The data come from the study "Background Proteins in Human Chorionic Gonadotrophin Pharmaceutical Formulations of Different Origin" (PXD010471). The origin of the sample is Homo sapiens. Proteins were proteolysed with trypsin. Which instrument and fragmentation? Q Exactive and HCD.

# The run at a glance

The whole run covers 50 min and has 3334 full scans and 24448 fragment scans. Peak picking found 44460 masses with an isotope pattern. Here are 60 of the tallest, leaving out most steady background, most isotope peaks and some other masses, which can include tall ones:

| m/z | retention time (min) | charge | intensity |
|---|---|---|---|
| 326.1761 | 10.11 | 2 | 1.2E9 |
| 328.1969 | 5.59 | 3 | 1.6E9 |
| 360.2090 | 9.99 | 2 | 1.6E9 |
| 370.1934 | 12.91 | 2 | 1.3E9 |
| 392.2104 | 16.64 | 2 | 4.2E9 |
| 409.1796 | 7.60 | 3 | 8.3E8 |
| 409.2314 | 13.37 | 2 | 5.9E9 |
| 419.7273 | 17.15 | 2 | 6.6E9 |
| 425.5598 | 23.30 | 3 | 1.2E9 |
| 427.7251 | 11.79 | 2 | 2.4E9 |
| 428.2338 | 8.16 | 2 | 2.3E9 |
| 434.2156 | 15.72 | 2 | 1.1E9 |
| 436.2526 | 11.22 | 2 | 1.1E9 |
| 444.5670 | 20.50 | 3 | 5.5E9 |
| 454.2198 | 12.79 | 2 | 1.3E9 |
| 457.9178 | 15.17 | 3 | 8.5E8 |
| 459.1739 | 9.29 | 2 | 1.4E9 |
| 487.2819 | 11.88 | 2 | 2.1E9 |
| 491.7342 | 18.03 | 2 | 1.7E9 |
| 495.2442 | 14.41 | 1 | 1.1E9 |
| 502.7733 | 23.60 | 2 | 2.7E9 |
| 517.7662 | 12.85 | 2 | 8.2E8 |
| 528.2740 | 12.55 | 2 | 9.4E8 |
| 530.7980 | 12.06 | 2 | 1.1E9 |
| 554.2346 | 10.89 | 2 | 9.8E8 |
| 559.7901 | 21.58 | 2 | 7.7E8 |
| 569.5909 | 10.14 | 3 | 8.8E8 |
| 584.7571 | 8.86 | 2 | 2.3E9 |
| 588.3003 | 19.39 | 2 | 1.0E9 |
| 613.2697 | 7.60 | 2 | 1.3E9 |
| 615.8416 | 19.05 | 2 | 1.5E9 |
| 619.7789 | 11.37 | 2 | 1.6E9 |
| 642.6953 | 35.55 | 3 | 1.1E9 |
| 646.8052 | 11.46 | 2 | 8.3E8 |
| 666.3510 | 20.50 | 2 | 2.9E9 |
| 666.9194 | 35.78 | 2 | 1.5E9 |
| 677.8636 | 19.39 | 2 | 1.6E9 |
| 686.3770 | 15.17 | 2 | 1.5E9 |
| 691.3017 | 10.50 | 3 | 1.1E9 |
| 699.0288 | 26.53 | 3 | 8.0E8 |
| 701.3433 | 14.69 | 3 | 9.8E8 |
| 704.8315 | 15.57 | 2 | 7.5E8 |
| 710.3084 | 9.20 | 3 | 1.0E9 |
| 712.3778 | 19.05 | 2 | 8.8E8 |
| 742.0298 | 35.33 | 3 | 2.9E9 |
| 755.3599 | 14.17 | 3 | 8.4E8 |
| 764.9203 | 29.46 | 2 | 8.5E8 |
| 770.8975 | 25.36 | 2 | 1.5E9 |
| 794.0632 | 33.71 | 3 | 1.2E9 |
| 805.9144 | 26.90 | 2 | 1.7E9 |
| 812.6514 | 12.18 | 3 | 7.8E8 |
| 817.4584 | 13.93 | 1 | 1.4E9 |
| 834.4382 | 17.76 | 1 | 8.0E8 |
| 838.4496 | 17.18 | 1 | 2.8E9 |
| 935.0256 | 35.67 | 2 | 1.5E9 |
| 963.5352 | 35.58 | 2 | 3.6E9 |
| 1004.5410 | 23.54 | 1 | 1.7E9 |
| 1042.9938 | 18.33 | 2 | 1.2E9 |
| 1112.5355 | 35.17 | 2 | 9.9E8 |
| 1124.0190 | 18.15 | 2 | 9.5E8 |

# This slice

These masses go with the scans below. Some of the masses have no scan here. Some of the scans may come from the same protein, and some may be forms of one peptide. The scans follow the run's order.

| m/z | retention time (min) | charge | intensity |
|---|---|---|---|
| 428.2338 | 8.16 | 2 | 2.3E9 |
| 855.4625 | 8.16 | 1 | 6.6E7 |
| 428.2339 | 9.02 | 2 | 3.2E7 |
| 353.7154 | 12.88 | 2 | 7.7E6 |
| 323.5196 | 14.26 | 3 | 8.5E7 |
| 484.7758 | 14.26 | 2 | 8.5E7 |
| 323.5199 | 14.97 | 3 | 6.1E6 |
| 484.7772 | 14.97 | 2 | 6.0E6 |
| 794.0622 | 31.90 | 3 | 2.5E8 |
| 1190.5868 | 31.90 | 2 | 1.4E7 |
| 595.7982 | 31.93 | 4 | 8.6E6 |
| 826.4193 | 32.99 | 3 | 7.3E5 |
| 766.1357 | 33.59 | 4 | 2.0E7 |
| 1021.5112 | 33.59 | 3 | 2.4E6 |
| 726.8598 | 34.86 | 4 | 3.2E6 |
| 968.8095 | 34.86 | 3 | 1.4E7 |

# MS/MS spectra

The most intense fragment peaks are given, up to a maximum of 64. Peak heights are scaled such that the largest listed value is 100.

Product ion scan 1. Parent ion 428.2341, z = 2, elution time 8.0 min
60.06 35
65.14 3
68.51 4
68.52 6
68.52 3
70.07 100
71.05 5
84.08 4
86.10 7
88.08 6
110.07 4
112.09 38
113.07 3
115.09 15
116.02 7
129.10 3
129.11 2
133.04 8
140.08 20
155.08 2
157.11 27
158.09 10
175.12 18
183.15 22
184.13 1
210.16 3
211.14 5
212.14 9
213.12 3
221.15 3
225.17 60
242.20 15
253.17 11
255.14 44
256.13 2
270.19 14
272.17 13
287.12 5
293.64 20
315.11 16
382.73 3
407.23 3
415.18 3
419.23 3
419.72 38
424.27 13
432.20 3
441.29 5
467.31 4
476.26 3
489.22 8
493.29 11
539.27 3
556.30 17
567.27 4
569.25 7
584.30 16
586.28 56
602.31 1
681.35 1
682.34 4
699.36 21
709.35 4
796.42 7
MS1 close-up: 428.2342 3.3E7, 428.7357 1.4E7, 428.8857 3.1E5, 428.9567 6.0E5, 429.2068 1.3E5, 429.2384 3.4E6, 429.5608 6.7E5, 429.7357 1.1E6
Matches: {"RLPGC[Carbamidomethyl]PR": 0.99}
From: Choriogonadotropin subunit beta 3 (CGB3, P0DN86) (or a close relative)
Fragment annotation:
60.06 35 ?
65.14 3 ?
68.51 4 ?
68.52 6 ?
68.52 3 ?
70.07 100 immonium P
71.05 5 ?
84.08 4 ?
86.10 7 immonium L/I
88.08 6 ?
110.07 4 ?
112.09 38 immonium R-NH3
113.07 3 ?
115.09 15 ?
116.02 7 ?
129.10 3 ?
129.11 2 a1+
133.04 8 immonium C(cam)
140.08 20 ?
155.08 2 internal PG
157.11 27 y1-H2O+
158.09 10 y1-NH3+
175.12 18 y1+
183.15 22 internal LP-CO
184.13 1 ?
210.16 3 ?
211.14 5 internal LP
212.14 9 ?
213.12 3 ?
221.15 3 ?
225.17 60 ?
242.20 15 a2+
253.17 11 b2-NH3+
255.14 44 y2-NH3+
256.13 2 ?
270.19 14 b2+
272.17 13 y2+
287.12 5 ?
293.64 20 y5++
315.11 16 internal PGC[Carbamidomethyl]
382.73 3 ?
407.23 3 ?
415.18 3 y3-NH3+
419.23 3 parent-H2O++
419.72 38 parent-NH3++
424.27 13 b4+
432.20 3 y3+
441.29 5 ?
467.31 4 ?
476.26 3 ?
489.22 8 y4+
493.29 11 ?
539.27 3 ?
556.30 17 a5+
567.27 4 b5-NH3+
569.25 7 y5-NH3+
584.30 16 b5+
586.28 56 y5+
602.31 1 ?
681.35 1 b6+
682.34 4 ?
699.36 21 y6+
709.35 4 ?
796.42 7 ?

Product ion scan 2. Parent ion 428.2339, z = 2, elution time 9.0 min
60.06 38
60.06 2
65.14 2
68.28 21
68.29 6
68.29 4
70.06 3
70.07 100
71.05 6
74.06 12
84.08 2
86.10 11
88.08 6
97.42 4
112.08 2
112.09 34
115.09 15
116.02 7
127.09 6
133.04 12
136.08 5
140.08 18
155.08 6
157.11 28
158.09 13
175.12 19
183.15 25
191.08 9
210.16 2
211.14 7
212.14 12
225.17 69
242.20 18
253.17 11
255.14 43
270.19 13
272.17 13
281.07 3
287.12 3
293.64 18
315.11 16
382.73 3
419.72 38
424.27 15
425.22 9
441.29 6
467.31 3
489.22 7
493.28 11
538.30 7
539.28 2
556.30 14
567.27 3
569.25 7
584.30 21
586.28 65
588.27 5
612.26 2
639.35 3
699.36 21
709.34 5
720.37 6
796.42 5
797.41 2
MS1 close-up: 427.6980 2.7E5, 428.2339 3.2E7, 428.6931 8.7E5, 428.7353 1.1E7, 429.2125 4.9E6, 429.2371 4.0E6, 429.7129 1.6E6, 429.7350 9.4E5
Same precursor as scan 1. The peaks in common include scan 1's b4+, b5+, y1+, y2+, y4+, y5+, y5++ and y6+.
Matches: {"RLPGC[Carbamidomethyl]PR": 0.99}
From: Choriogonadotropin subunit beta 3 (CGB3, P0DN86) (or a close relative)
Fragment annotation:
60.06 38 ?
60.06 2 ?
65.14 2 ?
68.28 21 ?
68.29 6 ?
68.29 4 ?
70.06 3 ?
70.07 100 immonium P
71.05 6 ?
74.06 12 ?
84.08 2 ?
86.10 11 immonium L/I
88.08 6 ?
97.42 4 ?
112.08 2 ?
112.09 34 immonium R-NH3
115.09 15 ?
116.02 7 ?
127.09 6 internal PG-CO
133.04 12 immonium C(cam)
136.08 5 ?
140.08 18 ?
155.08 6 internal PG
157.11 28 y1-H2O+
158.09 13 y1-NH3+
175.12 19 y1+
183.15 25 internal LP-CO
191.08 9 ?
210.16 2 ?
211.14 7 internal LP
212.14 12 ?
225.17 69 ?
242.20 18 a2+
253.17 11 b2-NH3+
255.14 43 y2-NH3+
270.19 13 b2+
272.17 13 y2+
281.07 3 ?
287.12 3 ?
293.64 18 y5++
315.11 16 internal PGC[Carbamidomethyl]
382.73 3 ?
419.72 38 parent-NH3++
424.27 15 b4+
425.22 9 ?
441.29 6 ?
467.31 3 ?
489.22 7 y4+
493.28 11 ?
538.30 7 ?
539.28 2 ?
556.30 14 a5+
567.27 3 b5-NH3+
569.25 7 y5-NH3+
584.30 21 b5+
586.28 65 y5+
588.27 5 ?
612.26 2 ?
639.35 3 ?
699.36 21 y6+
709.34 5 ?
720.37 6 ?
796.42 5 ?
797.41 2 ?

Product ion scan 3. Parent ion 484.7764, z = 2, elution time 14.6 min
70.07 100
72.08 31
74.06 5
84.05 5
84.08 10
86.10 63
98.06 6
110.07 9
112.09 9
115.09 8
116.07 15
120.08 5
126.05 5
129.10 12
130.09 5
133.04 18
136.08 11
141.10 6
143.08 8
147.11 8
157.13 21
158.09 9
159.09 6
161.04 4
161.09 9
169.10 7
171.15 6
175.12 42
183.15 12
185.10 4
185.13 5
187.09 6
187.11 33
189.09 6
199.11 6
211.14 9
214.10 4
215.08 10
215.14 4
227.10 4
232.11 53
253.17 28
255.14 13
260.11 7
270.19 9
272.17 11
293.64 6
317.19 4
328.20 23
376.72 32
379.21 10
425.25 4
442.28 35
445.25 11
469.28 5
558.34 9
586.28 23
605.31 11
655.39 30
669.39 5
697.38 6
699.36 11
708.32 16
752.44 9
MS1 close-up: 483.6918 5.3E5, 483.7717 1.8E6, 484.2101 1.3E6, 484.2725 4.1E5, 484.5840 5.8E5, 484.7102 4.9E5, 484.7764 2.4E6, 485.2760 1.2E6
Against scan 1, the neutral mass is about 113.08 Da heavier. Shared peaks include that scan's y1+, y2+, y5+, y5++ and y6+. Moved by the same mass: that scan's b5+ to 697.38 (b6+ here).
Matches: {"IRLPGC[Carbamidomethyl]PR": 0.90}
From: Choriogonadotropin subunit beta 3 (CGB3, P0DN86) (or a close relative)
Fragment annotation:
70.07 100 immonium P
72.08 31 ?
74.06 5 ?
84.05 5 ?
84.08 10 ?
86.10 63 immonium L/I
98.06 6 ?
110.07 9 ?
112.09 9 immonium R-NH3
115.09 8 ?
116.07 15 ?
120.08 5 ?
126.05 5 ?
129.10 12 ?
130.09 5 ?
133.04 18 immonium C(cam)
136.08 11 ?
141.10 6 ?
143.08 8 ?
147.11 8 ?
157.13 21 ?
158.09 9 y1-NH3+
159.09 6 ?
161.04 4 ?
161.09 9 ?
169.10 7 ?
171.15 6 ?
175.12 42 y1+
183.15 12 ?
185.10 4 ?
185.13 5 ?
187.09 6 ?
187.11 33 ?
189.09 6 ?
199.11 6 ?
211.14 9 ?
214.10 4 ?
215.08 10 ?
215.14 4 ?
227.10 4 ?
232.11 53 ?
253.17 28 b2-NH3+
255.14 13 y2-NH3+
260.11 7 ?
270.19 9 b2+
272.17 11 y2+
293.64 6 y5++
317.19 4 ?
328.20 23 ?
376.72 32 ?
379.21 10 ?
425.25 4 ?
442.28 35 ?
445.25 11 ?
469.28 5 ?
558.34 9 ?
586.28 23 y5+
605.31 11 ?
655.39 30 ?
669.39 5 a6+
697.38 6 b6+
699.36 11 y6+
708.32 16 ?
752.44 9 ?

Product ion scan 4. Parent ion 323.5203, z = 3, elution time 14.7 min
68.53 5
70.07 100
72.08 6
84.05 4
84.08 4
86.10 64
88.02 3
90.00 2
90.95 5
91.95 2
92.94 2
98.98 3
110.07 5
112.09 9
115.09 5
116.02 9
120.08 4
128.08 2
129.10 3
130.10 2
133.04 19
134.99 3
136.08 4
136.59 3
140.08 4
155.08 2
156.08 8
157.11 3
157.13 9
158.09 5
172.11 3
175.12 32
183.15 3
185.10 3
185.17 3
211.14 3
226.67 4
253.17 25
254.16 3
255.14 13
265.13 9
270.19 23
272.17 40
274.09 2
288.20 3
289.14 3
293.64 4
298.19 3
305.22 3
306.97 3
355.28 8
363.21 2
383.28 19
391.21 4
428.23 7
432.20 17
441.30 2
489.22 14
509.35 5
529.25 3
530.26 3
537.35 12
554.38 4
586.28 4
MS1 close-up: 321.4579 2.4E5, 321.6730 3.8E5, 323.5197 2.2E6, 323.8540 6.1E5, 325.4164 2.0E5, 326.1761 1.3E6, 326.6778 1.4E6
Same neutral mass as scan 3, in a different charge state and at about the same time. The peaks in common include that scan's b2+, y1+, y2+, y5+ and y5++.
Matches: {"IRLPGC[Carbamidomethyl]PR": 0.99}
From: Choriogonadotropin subunit beta 3 (CGB3, P0DN86) (or a close relative)
Fragment annotation:
68.53 5 ?
70.07 100 immonium P
72.08 6 ?
84.05 4 ?
84.08 4 ?
86.10 64 immonium L/I
88.02 3 ?
90.00 2 ?
90.95 5 ?
91.95 2 ?
92.94 2 ?
98.98 3 ?
110.07 5 ?
112.09 9 immonium R-NH3
115.09 5 ?
116.02 9 ?
120.08 4 ?
128.08 2 ?
129.10 3 ?
130.10 2 ?
133.04 19 immonium C(cam)
134.99 3 ?
136.08 4 ?
136.59 3 y2++
140.08 4 ?
155.08 2 internal PG
156.08 8 ?
157.11 3 y1-H2O+
157.13 9 ?
158.09 5 y1-NH3+
172.11 3 ?
175.12 32 y1+
183.15 3 internal LP-CO
185.10 3 ?
185.17 3 ?
211.14 3 internal LP
226.67 4 ?
253.17 25 b2-NH3+
254.16 3 ?
255.14 13 y2-NH3+
265.13 9 ?
270.19 23 b2+
272.17 40 y2+
274.09 2 ?
288.20 3 ?
289.14 3 ?
293.64 4 y5++
298.19 3 ?
305.22 3 ?
306.97 3 ?
355.28 8 a3+
363.21 2 ?
383.28 19 b3+
391.21 4 ?
428.23 7 y7++
432.20 17 y3+
441.30 2 ?
489.22 14 y4+
509.35 5 a5+
529.25 3 ?
530.26 3 ?
537.35 12 b5+
554.38 4 ?
586.28 4 y5+

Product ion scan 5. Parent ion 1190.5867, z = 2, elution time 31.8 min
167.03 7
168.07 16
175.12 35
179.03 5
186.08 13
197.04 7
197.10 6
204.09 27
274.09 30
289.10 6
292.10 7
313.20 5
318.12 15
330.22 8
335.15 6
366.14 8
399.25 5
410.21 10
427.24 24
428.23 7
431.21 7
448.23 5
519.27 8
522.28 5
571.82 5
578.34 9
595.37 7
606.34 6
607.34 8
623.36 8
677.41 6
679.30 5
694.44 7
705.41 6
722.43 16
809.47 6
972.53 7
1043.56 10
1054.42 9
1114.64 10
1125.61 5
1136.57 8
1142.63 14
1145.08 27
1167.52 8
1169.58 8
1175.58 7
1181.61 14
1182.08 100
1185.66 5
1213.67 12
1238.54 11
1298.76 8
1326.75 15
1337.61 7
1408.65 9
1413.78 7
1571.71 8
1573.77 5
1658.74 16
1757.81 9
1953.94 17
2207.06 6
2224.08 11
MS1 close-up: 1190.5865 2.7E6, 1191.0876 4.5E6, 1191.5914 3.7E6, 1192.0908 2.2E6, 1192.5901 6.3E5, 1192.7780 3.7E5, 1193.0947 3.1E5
Matches: {"RGVNPVVSYAVALSC[Carbamidomethyl]QC[Carbamidomethyl]ALC[Carbamidomethyl]R": 0.99}
From: Choriogonadotropin subunit beta 3 (CGB3, P0DN86) (or a close relative)
Fragment annotation:
167.03 7 ?
168.07 16 ?
175.12 35 y1+
179.03 5 ?
186.08 13 ?
197.04 7 ?
197.10 6 b2-NH3+
204.09 27 ?
274.09 30 ?
289.10 6 internal C[Carbamidomethyl]Q
292.10 7 ?
313.20 5 b3+
318.12 15 y2-NH3+
330.22 8 ?
335.15 6 y2+
366.14 8 ?
399.25 5 a4+
410.21 10 b4-NH3+
427.24 24 b4+
428.23 7 ?
431.21 7 y3-NH3+
448.23 5 y3+
519.27 8 y4+
522.28 5 b10++
571.82 5 b11++
578.34 9 ?
595.37 7 a6+
606.34 6 b6-NH3+
607.34 8 b12++
623.36 8 b6+
677.41 6 ?
679.30 5 y5+
694.44 7 a7+
705.41 6 b7-NH3+
722.43 16 b7+
809.47 6 b8+
972.53 7 b9+
1043.56 10 b10+
1054.42 9 y8+
1114.64 10 a11+
1125.61 5 b11-NH3+
1136.57 8 ?
1142.63 14 b11+
1145.08 27 ?
1167.52 8 y9+
1169.58 8 ?
1175.58 7 ?
1181.61 14 ?
1182.08 100 parent-NH3++
1185.66 5 ?
1213.67 12 b12+
1238.54 11 y10+
1298.76 8 a13+
1326.75 15 b13+
1337.61 7 y11+
1408.65 9 y12+
1413.78 7 b14+
1571.71 8 y13+
1573.77 5 ?
1658.74 16 y14+
1757.81 9 y15+
1953.94 17 y17+
2207.06 6 y20-NH3+
2224.08 11 y20+

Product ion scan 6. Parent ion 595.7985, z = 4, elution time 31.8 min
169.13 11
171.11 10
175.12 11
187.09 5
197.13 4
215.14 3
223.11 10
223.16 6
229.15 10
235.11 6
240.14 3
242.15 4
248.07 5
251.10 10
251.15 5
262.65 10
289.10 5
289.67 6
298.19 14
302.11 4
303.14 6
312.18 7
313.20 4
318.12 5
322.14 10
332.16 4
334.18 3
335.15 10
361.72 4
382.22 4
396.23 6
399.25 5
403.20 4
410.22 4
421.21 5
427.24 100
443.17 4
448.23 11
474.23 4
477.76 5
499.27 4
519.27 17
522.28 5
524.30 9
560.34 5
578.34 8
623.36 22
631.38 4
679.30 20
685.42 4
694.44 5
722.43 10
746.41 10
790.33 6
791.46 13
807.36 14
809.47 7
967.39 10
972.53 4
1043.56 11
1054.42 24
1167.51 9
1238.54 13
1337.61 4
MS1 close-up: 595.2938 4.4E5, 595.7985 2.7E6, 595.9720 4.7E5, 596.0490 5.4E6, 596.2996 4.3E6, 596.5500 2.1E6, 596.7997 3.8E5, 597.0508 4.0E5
Same neutral mass as scan 5, at another charge and at about the same time. The peaks in common include scan 5's y2+, y3+, y4+, y5+, y8+, y9+, y10+ and y11+.
Matches: {"RGVNPVVSYAVALSC[Carbamidomethyl]QC[Carbamidomethyl]ALC[Carbamidomethyl]R": 0.99}
From: Choriogonadotropin subunit beta 3 (CGB3, P0DN86) (or a close relative)
Fragment annotation:
169.13 11 internal PV-CO
171.11 10 internal AV
175.12 11 y1+
187.09 5 ?
197.13 4 internal PV
215.14 3 ?
223.11 10 internal SY-CO
223.16 6 ?
229.15 10 ?
235.11 6 internal YA
240.14 3 ?
242.15 4 internal AVA
248.07 5 internal SC[Carbamidomethyl]
251.10 10 internal SY
251.15 5 ?
262.65 10 b5++
289.10 5 internal C[Carbamidomethyl]Q
289.67 6 ?
298.19 14 ?
302.11 4 ?
303.14 6 ?
312.18 7 b6++
313.20 4 b3+
318.12 5 y2-NH3+
322.14 10 internal SYA
332.16 4 ?
334.18 3 ?
335.15 10 y2+
361.72 4 b7++
382.22 4 ?
396.23 6 b8-H2O++
399.25 5 a4+
403.20 4 ?
410.22 4 b4-NH3+
421.21 5 internal VSYA
427.24 100 b4+
443.17 4 ?
448.23 11 y3+
474.23 4 ?
477.76 5 b9-H2O++
499.27 4 ?
519.27 17 y4+
522.28 5 b10++
524.30 9 b5+
560.34 5 ?
578.34 8 ?
623.36 22 b6+
631.38 4 ?
679.30 20 y5+
685.42 4 ?
694.44 5 ?
722.43 10 b7+
746.41 10 ?
790.33 6 y6-NH3+
791.46 13 b8-H2O+
807.36 14 y6+
809.47 7 ?
967.39 10 y7+
972.53 4 b9+
1043.56 11 b10+
1054.42 24 y8+
1167.51 9 y9+
1238.54 13 y10+
1337.61 4 y11+

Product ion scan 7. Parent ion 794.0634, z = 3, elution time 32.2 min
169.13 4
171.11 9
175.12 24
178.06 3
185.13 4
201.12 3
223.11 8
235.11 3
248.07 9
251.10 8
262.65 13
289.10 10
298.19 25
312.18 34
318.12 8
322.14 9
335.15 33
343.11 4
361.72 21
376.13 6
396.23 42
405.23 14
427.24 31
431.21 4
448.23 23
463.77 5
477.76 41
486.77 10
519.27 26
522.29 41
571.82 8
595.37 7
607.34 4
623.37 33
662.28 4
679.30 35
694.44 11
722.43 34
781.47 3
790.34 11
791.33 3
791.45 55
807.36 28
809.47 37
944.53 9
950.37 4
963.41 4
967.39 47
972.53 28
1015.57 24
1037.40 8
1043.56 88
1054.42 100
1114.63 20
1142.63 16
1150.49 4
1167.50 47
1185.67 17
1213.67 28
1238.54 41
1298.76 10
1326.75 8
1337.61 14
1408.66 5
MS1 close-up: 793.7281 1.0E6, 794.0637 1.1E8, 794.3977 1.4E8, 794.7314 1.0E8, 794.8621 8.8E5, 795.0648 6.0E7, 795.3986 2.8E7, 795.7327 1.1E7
Same neutral mass as scan 6, at another charge and at about the same time. Recurring here: scan 6's y4+, y5+, y6+, y7+, y8+, y9+, y10+ and y11+.
Matches: {"RGVNPVVSYAVALSC[Carbamidomethyl]QC[Carbamidomethyl]ALC[Carbamidomethyl]R": 0.99}
From: Choriogonadotropin subunit beta 3 (CGB3, P0DN86) (or a close relative)
Fragment annotation:
169.13 4 ?
171.11 9 internal AV
175.12 24 y1+
178.06 3 ?
185.13 4 internal AL
201.12 3 internal LS
223.11 8 internal SY-CO
235.11 3 internal YA
248.07 9 internal SC[Carbamidomethyl]
251.10 8 internal SY
262.65 13 b5++
289.10 10 internal C[Carbamidomethyl]Q
298.19 25 ?
312.18 34 b6++
318.12 8 y2-NH3+
322.14 9 internal SYA
335.15 33 y2+
343.11 4 ?
361.72 21 b7++
376.13 6 internal SC[Carbamidomethyl]Q
396.23 42 b8-H2O++
405.23 14 b8++
427.24 31 b4+
431.21 4 y3-NH3+
448.23 23 y3+
463.77 5 ?
477.76 41 b9-H2O++
486.77 10 b9++
519.27 26 y4+
522.29 41 b10++
571.82 8 b11++
595.37 7 a6+
607.34 4 b12++
623.37 33 b6+
662.28 4 y5-NH3+
679.30 35 y5+
694.44 11 a7+
722.43 34 b7+
781.47 3 a8+
790.34 11 y6-NH3+
791.33 3 ?
791.45 55 b8-H2O+
807.36 28 y6+
809.47 37 b8+
944.53 9 a9+
950.37 4 y7-NH3+
963.41 4 ?
967.39 47 y7+
972.53 28 b9+
1015.57 24 a10+
1037.40 8 y8-NH3+
1043.56 88 b10+
1054.42 100 y8+
1114.63 20 a11+
1142.63 16 b11+
1150.49 4 y9-NH3+
1167.50 47 y9+
1185.67 17 a12+
1213.67 28 b12+
1238.54 41 y10+
1298.76 10 a13+
1326.75 8 b13+
1337.61 14 y11+
1408.66 5 y12+

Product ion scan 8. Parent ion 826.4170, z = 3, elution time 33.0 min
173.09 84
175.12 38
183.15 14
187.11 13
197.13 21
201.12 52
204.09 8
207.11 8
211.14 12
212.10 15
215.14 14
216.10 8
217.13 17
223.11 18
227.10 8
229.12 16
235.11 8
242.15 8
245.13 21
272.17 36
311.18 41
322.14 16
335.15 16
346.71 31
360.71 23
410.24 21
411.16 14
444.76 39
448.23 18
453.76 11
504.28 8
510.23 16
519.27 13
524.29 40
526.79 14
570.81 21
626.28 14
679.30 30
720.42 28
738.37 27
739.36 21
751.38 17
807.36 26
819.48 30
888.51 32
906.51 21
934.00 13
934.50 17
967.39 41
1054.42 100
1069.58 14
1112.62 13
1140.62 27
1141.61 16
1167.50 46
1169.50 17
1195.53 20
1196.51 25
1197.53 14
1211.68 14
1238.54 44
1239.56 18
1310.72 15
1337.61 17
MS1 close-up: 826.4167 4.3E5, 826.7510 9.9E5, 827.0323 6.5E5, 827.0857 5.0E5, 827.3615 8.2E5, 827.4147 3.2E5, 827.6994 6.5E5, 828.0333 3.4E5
Compared with scan 7, the neutral mass is about 97.06 Da heavier. Shared peaks include scan 7's y4+, y5+, y6+, y7+, y8+, y9+, y10+ and y11+. Shifted by that mass, divided by the ion's charge: scan 7's b4+ to 524.29 (b5+ here), b5++ to 311.18 (b6++ here), b6+ to 720.42 (b7+ here), b6++ to 360.71 (b7++ here), b7+ to 819.48 (b8+ here).
Matches: {"PRGVNPVVSYAVALSC[Carbamidomethyl]QC[Carbamidomethyl]ALC[Carbamidomethyl]R": 0.99}
From: Choriogonadotropin subunit beta 3 (CGB3, P0DN86) (or a close relative)
Fragment annotation:
173.09 84 ?
175.12 38 y1+
183.15 14 ?
187.11 13 internal VS
197.13 21 internal PV
201.12 52 internal LS
204.09 8 ?
207.11 8 internal YA-CO
211.14 12 ?
212.10 15 internal NP
215.14 14 ?
216.10 8 ?
217.13 17 ?
223.11 18 ?
227.10 8 ?
229.12 16 ?
235.11 8 internal YA
242.15 8 internal AVA
245.13 21 ?
272.17 36 ?
311.18 41 b6++
322.14 16 internal SYA
335.15 16 y2+
346.71 31 ?
360.71 23 b7++
410.24 21 b4+
411.16 14 ?
444.76 39 b9-H2O++
448.23 18 y3+
453.76 11 b9++
504.28 8 ?
510.23 16 ?
519.27 13 y4+
524.29 40 b5+
526.79 14 b10-NH3++
570.81 21 b11++
626.28 14 ?
679.30 30 y5+
720.42 28 b7+
738.37 27 ?
739.36 21 ?
751.38 17 ?
807.36 26 y6+
819.48 30 b8+
888.51 32 b9-H2O+
906.51 21 b9+
934.00 13 ?
934.50 17 ?
967.39 41 y7+
1054.42 100 y8+
1069.58 14 b10+
1112.62 13 a11+
1140.62 27 b11+
1141.61 16 ?
1167.50 46 y9+
1169.50 17 ?
1195.53 20 ?
1196.51 25 ?
1197.53 14 ?
1211.68 14 ?
1238.54 44 y10+
1239.56 18 ?
1310.72 15 b13+
1337.61 17 y11+

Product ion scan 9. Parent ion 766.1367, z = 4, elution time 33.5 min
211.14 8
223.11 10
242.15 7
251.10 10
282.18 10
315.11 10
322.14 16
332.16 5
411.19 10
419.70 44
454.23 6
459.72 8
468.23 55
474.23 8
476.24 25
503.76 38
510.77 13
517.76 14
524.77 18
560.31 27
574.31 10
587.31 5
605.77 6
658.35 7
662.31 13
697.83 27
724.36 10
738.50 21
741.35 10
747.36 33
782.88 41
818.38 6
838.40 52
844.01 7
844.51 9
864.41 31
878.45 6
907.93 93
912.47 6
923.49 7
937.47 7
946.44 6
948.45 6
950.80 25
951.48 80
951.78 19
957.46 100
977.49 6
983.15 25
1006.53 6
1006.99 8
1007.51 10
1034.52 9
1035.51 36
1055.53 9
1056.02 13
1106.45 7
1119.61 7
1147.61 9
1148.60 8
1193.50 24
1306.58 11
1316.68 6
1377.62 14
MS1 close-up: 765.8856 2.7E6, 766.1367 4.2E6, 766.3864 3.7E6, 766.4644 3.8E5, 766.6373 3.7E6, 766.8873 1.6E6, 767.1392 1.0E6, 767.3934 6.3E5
Matches: {"LPGC[Carbamidomethyl]PRGVNPVVSYAVALSC[Carbamidomethyl]QC[Carbamidomethyl]ALC[Carbamidomethyl]RR at M+1": 0.99}
From: Choriogonadotropin subunit beta 3 (CGB3, P0DN86) (or a close relative)
Fragment annotation:
211.14 8 b2+
223.11 10 internal SY-CO
242.15 7 internal AVA
251.10 10 internal SY
282.18 10 ?
315.11 10 internal PGC[Carbamidomethyl]
322.14 16 internal SYA
332.16 5 ?
411.19 10 ?
419.70 44 ?
454.23 6 ?
459.72 8 ?
468.23 55 ?
474.23 8 y3-NH3+
476.24 25 b9++
503.76 38 ?
510.77 13 ?
517.76 14 ?
524.77 18 b10++
560.31 27 ?
574.31 10 b11++
587.31 5 y4-NH3+
605.77 6 y9++
658.35 7 y5-NH3+
662.31 13 y10++
697.83 27 y11++
724.36 10 ?
738.50 21 ?
741.35 10 ?
747.36 33 y12++
782.88 41 y13++
818.38 6 y6-NH3+
838.40 52 ?
844.01 7 ?
844.51 9 ?
864.41 31 y14++
878.45 6 y23+++
907.93 93 y15++
912.47 6 ?
923.49 7 a9+
937.47 7 ?
946.44 6 y7-NH3+
948.45 6 y16-H2O++
950.80 25 y25+++
951.48 80 b9+
951.78 19 ?
957.46 100 y16++
977.49 6 ?
983.15 25 y26+++
1006.53 6 ?
1006.99 8 y17++
1007.51 10 ?
1034.52 9 ?
1035.51 36 ?
1055.53 9 y18++
1056.02 13 y18++ isotope
1106.45 7 y8-NH3+
1119.61 7 a11+
1147.61 9 b11+
1148.60 8 ?
1193.50 24 y9-NH3+
1306.58 11 y10-NH3+
1316.68 6 b13-NH3+
1377.62 14 y11-NH3+

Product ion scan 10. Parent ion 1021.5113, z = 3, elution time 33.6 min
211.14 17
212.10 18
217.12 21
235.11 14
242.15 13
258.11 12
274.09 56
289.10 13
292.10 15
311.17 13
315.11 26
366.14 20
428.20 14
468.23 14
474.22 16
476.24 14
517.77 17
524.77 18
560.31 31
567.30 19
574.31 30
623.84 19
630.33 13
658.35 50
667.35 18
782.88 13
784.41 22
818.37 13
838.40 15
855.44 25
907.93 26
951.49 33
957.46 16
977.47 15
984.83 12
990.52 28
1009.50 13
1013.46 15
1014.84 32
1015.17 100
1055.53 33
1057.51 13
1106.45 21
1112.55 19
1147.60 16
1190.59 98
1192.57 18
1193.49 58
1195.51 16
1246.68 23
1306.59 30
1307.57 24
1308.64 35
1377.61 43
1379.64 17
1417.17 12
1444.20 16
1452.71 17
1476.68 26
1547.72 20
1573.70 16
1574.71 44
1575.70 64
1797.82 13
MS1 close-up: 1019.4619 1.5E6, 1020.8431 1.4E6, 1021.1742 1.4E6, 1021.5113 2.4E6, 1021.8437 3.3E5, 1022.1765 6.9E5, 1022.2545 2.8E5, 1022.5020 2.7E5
Matches: {"LPGC[Carbamidomethyl]PRGVNPVVSYAVALSC[Carbamidomethyl]QC[Carbamidomethyl]ALC[Carbamidomethyl]RR at M+2": 0.90}
From: Choriogonadotropin subunit beta 3 (CGB3, P0DN86) (or a close relative)
Fragment annotation:
211.14 17 b2+
212.10 18 internal NP
217.12 21 ?
235.11 14 internal YA
242.15 13 internal AVA
258.11 12 ?
274.09 56 ?
289.10 13 internal C[Carbamidomethyl]Q
292.10 15 ?
311.17 13 internal VNP
315.11 26 internal PGC[Carbamidomethyl]
366.14 20 ?
428.20 14 b4+
468.23 14 ?
474.22 16 y3-NH3+
476.24 14 b9++
517.77 17 ?
524.77 18 b10++
560.31 31 ?
567.30 19 ?
574.31 30 b11++
623.84 19 b12++
630.33 13 ?
658.35 50 y5-NH3+
667.35 18 b13++
782.88 13 y13++
784.41 22 b15++
818.37 13 y6-NH3+
838.40 15 ?
855.44 25 ?
907.93 26 y15++
951.49 33 b9+
957.46 16 y16++
977.47 15 ?
984.83 12 ?
990.52 28 ?
1009.50 13 ?
1013.46 15 ?
1014.84 32 parent-H2O+++
1015.17 100 parent-NH3+++
1055.53 33 y18++
1057.51 13 ?
1106.45 21 y8-NH3+
1112.55 19 y19++
1147.60 16 b11+
1190.59 98 y21++
1192.57 18 ?
1193.49 58 y9-NH3+
1195.51 16 ?
1246.68 23 b12+
1306.59 30 y10-NH3+
1307.57 24 ?
1308.64 35 y23-NH3++
1377.61 43 y11-NH3+
1379.64 17 ?
1417.17 12 y25-NH3++
1444.20 16 ?
1452.71 17 ?
1476.68 26 y12-NH3+
1547.72 20 y13-NH3+
1573.70 16 ?
1574.71 44 ?
1575.70 64 ?
1797.82 13 y15-NH3+

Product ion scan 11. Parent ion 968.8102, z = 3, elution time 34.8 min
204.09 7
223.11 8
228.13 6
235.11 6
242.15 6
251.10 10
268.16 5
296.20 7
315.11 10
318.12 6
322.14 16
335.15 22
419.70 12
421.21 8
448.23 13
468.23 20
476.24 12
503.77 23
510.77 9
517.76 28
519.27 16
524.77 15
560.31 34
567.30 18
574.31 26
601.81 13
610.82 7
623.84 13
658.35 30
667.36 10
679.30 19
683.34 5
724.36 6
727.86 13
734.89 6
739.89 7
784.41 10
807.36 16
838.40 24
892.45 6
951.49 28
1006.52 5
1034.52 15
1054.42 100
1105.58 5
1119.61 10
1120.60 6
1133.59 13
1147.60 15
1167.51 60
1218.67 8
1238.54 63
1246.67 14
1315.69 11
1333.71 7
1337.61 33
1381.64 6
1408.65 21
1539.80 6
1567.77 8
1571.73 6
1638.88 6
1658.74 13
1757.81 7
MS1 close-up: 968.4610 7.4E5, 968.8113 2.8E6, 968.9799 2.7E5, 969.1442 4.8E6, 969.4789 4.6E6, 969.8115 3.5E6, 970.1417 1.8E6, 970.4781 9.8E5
Against scan 8, this peptide measures about 427.18 Da heavier. The peaks in common include that scan's y3+, y4+, y5+, y6+, y8+, y9+, y10+ and y11+. Moved by the same mass, divided by the ion's charge: that scan's b5+ to 951.49 (b9+ here), b6++ to 524.77 (b10++ here), b7+ to 1147.60 (b11+ here), b7++ to 574.31 (b11++ here), b8+ to 1246.67 (b12+ here).
Matches: {"LPGC[Carbamidomethyl]PRGVNPVVSYAVALSC[Carbamidomethyl]QC[Carbamidomethyl]ALC[Carbamidomethyl]R": 0.99}
From: Choriogonadotropin subunit beta 3 (CGB3, P0DN86) (or a close relative)
Fragment annotation:
204.09 7 ?
223.11 8 internal SY-CO
228.13 6 ?
235.11 6 internal YA
242.15 6 internal AVA
251.10 10 internal SY
268.16 5 b3+
296.20 7 internal PVV
315.11 10 internal PGC[Carbamidomethyl]
318.12 6 y2-NH3+
322.14 16 internal SYA
335.15 22 y2+
419.70 12 ?
421.21 8 internal VSYA
448.23 13 y3+
468.23 20 ?
476.24 12 b9++
503.77 23 ?
510.77 9 ?
517.76 28 ?
519.27 16 y4+
524.77 15 b10++
560.31 34 ?
567.30 18 ?
574.31 26 b11++
601.81 13 ?
610.82 7 ?
623.84 13 b12++
658.35 30 b13-H2O++
667.36 10 b13++
679.30 19 y5+
683.34 5 ?
724.36 6 ?
727.86 13 ?
734.89 6 ?
739.89 7 b14-H2O++
784.41 10 b15++
807.36 16 y6+
838.40 24 ?
892.45 6 ?
951.49 28 b9+
1006.52 5 ?
1034.52 15 ?
1054.42 100 y8+
1105.58 5 ?
1119.61 10 a11+
1120.60 6 ?
1133.59 13 ?
1147.60 15 b11+
1167.51 60 y9+
1218.67 8 a12+
1238.54 63 y10+
1246.67 14 b12+
1315.69 11 b13-H2O+
1333.71 7 b13+
1337.61 33 y11+
1381.64 6 ?
1408.65 21 y12+
1539.80 6 ?
1567.77 8 ?
1571.73 6 ?
1638.88 6 ?
1658.74 13 y14+
1757.81 7 y15+

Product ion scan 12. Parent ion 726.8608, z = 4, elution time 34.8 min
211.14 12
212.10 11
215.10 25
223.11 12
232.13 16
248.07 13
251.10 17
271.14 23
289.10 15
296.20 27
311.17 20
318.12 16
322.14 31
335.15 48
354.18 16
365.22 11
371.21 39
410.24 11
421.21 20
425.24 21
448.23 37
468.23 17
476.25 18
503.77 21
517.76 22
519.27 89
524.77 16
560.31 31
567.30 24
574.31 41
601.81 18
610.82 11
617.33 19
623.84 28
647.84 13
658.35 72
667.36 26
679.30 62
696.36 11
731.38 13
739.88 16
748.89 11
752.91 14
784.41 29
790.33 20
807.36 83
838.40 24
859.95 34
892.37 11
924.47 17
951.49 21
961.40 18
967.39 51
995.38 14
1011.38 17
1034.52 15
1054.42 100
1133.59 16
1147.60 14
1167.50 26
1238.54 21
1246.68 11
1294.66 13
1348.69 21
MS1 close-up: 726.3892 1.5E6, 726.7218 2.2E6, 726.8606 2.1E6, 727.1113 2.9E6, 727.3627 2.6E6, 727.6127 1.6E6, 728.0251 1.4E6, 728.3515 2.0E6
Same neutral mass as scan 11, at another charge and at about the same time. The peaks in common include that scan's y2+, y3+, y4+, y5+, y6+, y8+, y9+ and y10+.
Matches: {"LPGC[Carbamidomethyl]PRGVNPVVSYAVALSC[Carbamidomethyl]QC[Carbamidomethyl]ALC[Carbamidomethyl]R": 0.99}
From: Choriogonadotropin subunit beta 3 (CGB3, P0DN86) (or a close relative)
Fragment annotation:
211.14 12 b2+
212.10 11 internal NP
215.10 25 ?
223.11 12 internal SY-CO
232.13 16 ?
248.07 13 internal SC[Carbamidomethyl]
251.10 17 internal SY
271.14 23 internal GVN
289.10 15 internal C[Carbamidomethyl]Q
296.20 27 internal PVV
311.17 20 internal VNP
318.12 16 y2-NH3+
322.14 31 internal SYA
335.15 48 y2+
354.18 16 ?
365.22 11 ?
371.21 39 ?
410.24 11 internal VNPV
421.21 20 internal VSYA
425.24 21 ?
448.23 37 y3+
468.23 17 ?
476.25 18 b9++
503.77 21 ?
517.76 22 ?
519.27 89 y4+
524.77 16 b10++
560.31 31 ?
567.30 24 ?
574.31 41 b11++
601.81 18 ?
610.82 11 ?
617.33 19 internal PVVSYA
623.84 28 b12++
647.84 13 ?
658.35 72 b13-H2O++
667.36 26 b13++
679.30 62 y5+
696.36 11 ?
731.38 13 ?
739.88 16 b14-H2O++
748.89 11 b14++
752.91 14 ?
784.41 29 b15++
790.33 20 y6-NH3+
807.36 83 y6+
838.40 24 ?
859.95 34 ?
892.37 11 ?
924.47 17 ?
951.49 21 b9+
961.40 18 ?
967.39 51 y7+
995.38 14 ?
1011.38 17 ?
1034.52 15 ?
1054.42 100 y8+
1133.59 16 ?
1147.60 14 b11+
1167.50 26 y9+
1238.54 21 y10+
1246.68 11 b12+
1294.66 13 ?
1348.69 21 ?

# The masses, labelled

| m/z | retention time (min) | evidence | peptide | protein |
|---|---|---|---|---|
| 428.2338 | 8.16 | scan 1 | RLPGC[Carbamidomethyl]PR | CGB3 (or a close relative) |
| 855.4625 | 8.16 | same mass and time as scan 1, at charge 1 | RLPGC[Carbamidomethyl]PR | CGB3 (or a close relative) |
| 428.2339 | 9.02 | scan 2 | RLPGC[Carbamidomethyl]PR | CGB3 (or a close relative) |
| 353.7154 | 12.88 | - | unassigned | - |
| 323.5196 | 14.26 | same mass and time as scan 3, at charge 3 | IRLPGC[Carbamidomethyl]PR | CGB3 (or a close relative) |
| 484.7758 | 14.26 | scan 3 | IRLPGC[Carbamidomethyl]PR | CGB3 (or a close relative) |
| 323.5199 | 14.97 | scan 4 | IRLPGC[Carbamidomethyl]PR | CGB3 (or a close relative) |
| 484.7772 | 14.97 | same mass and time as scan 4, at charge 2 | IRLPGC[Carbamidomethyl]PR | CGB3 (or a close relative) |
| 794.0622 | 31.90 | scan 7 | RGVNPVVSYAVALSC[Carbamidomethyl]QC[Carbamidomethyl]ALC[Carbamidomethyl]R | CGB3 (or a close relative) |
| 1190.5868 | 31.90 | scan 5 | RGVNPVVSYAVALSC[Carbamidomethyl]QC[Carbamidomethyl]ALC[Carbamidomethyl]R | CGB3 (or a close relative) |
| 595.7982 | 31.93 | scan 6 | RGVNPVVSYAVALSC[Carbamidomethyl]QC[Carbamidomethyl]ALC[Carbamidomethyl]R | CGB3 (or a close relative) |
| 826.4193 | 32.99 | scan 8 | PRGVNPVVSYAVALSC[Carbamidomethyl]QC[Carbamidomethyl]ALC[Carbamidomethyl]R | CGB3 (or a close relative) |
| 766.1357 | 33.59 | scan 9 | LPGC[Carbamidomethyl]PRGVNPVVSYAVALSC[Carbamidomethyl]QC[Carbamidomethyl]ALC[Carbamidomethyl]RR at M+1 | CGB3 (or a close relative) |
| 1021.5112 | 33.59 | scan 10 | LPGC[Carbamidomethyl]PRGVNPVVSYAVALSC[Carbamidomethyl]QC[Carbamidomethyl]ALC[Carbamidomethyl]RR at M+2 | CGB3 (or a close relative) |
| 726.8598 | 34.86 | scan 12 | LPGC[Carbamidomethyl]PRGVNPVVSYAVALSC[Carbamidomethyl]QC[Carbamidomethyl]ALC[Carbamidomethyl]R | CGB3 (or a close relative) |
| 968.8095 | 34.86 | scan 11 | LPGC[Carbamidomethyl]PRGVNPVVSYAVALSC[Carbamidomethyl]QC[Carbamidomethyl]ALC[Carbamidomethyl]R | CGB3 (or a close relative) |

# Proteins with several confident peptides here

- Scans 1, 2, 3, 4, 5, 6, 7, 8, 9, 10, 11 and 12: 6 peptides of Choriogonadotropin subunit beta 3 (CGB3, P0DN86). These scans cover residues 87-115 of its 165 residues. Each could also come from a close relative.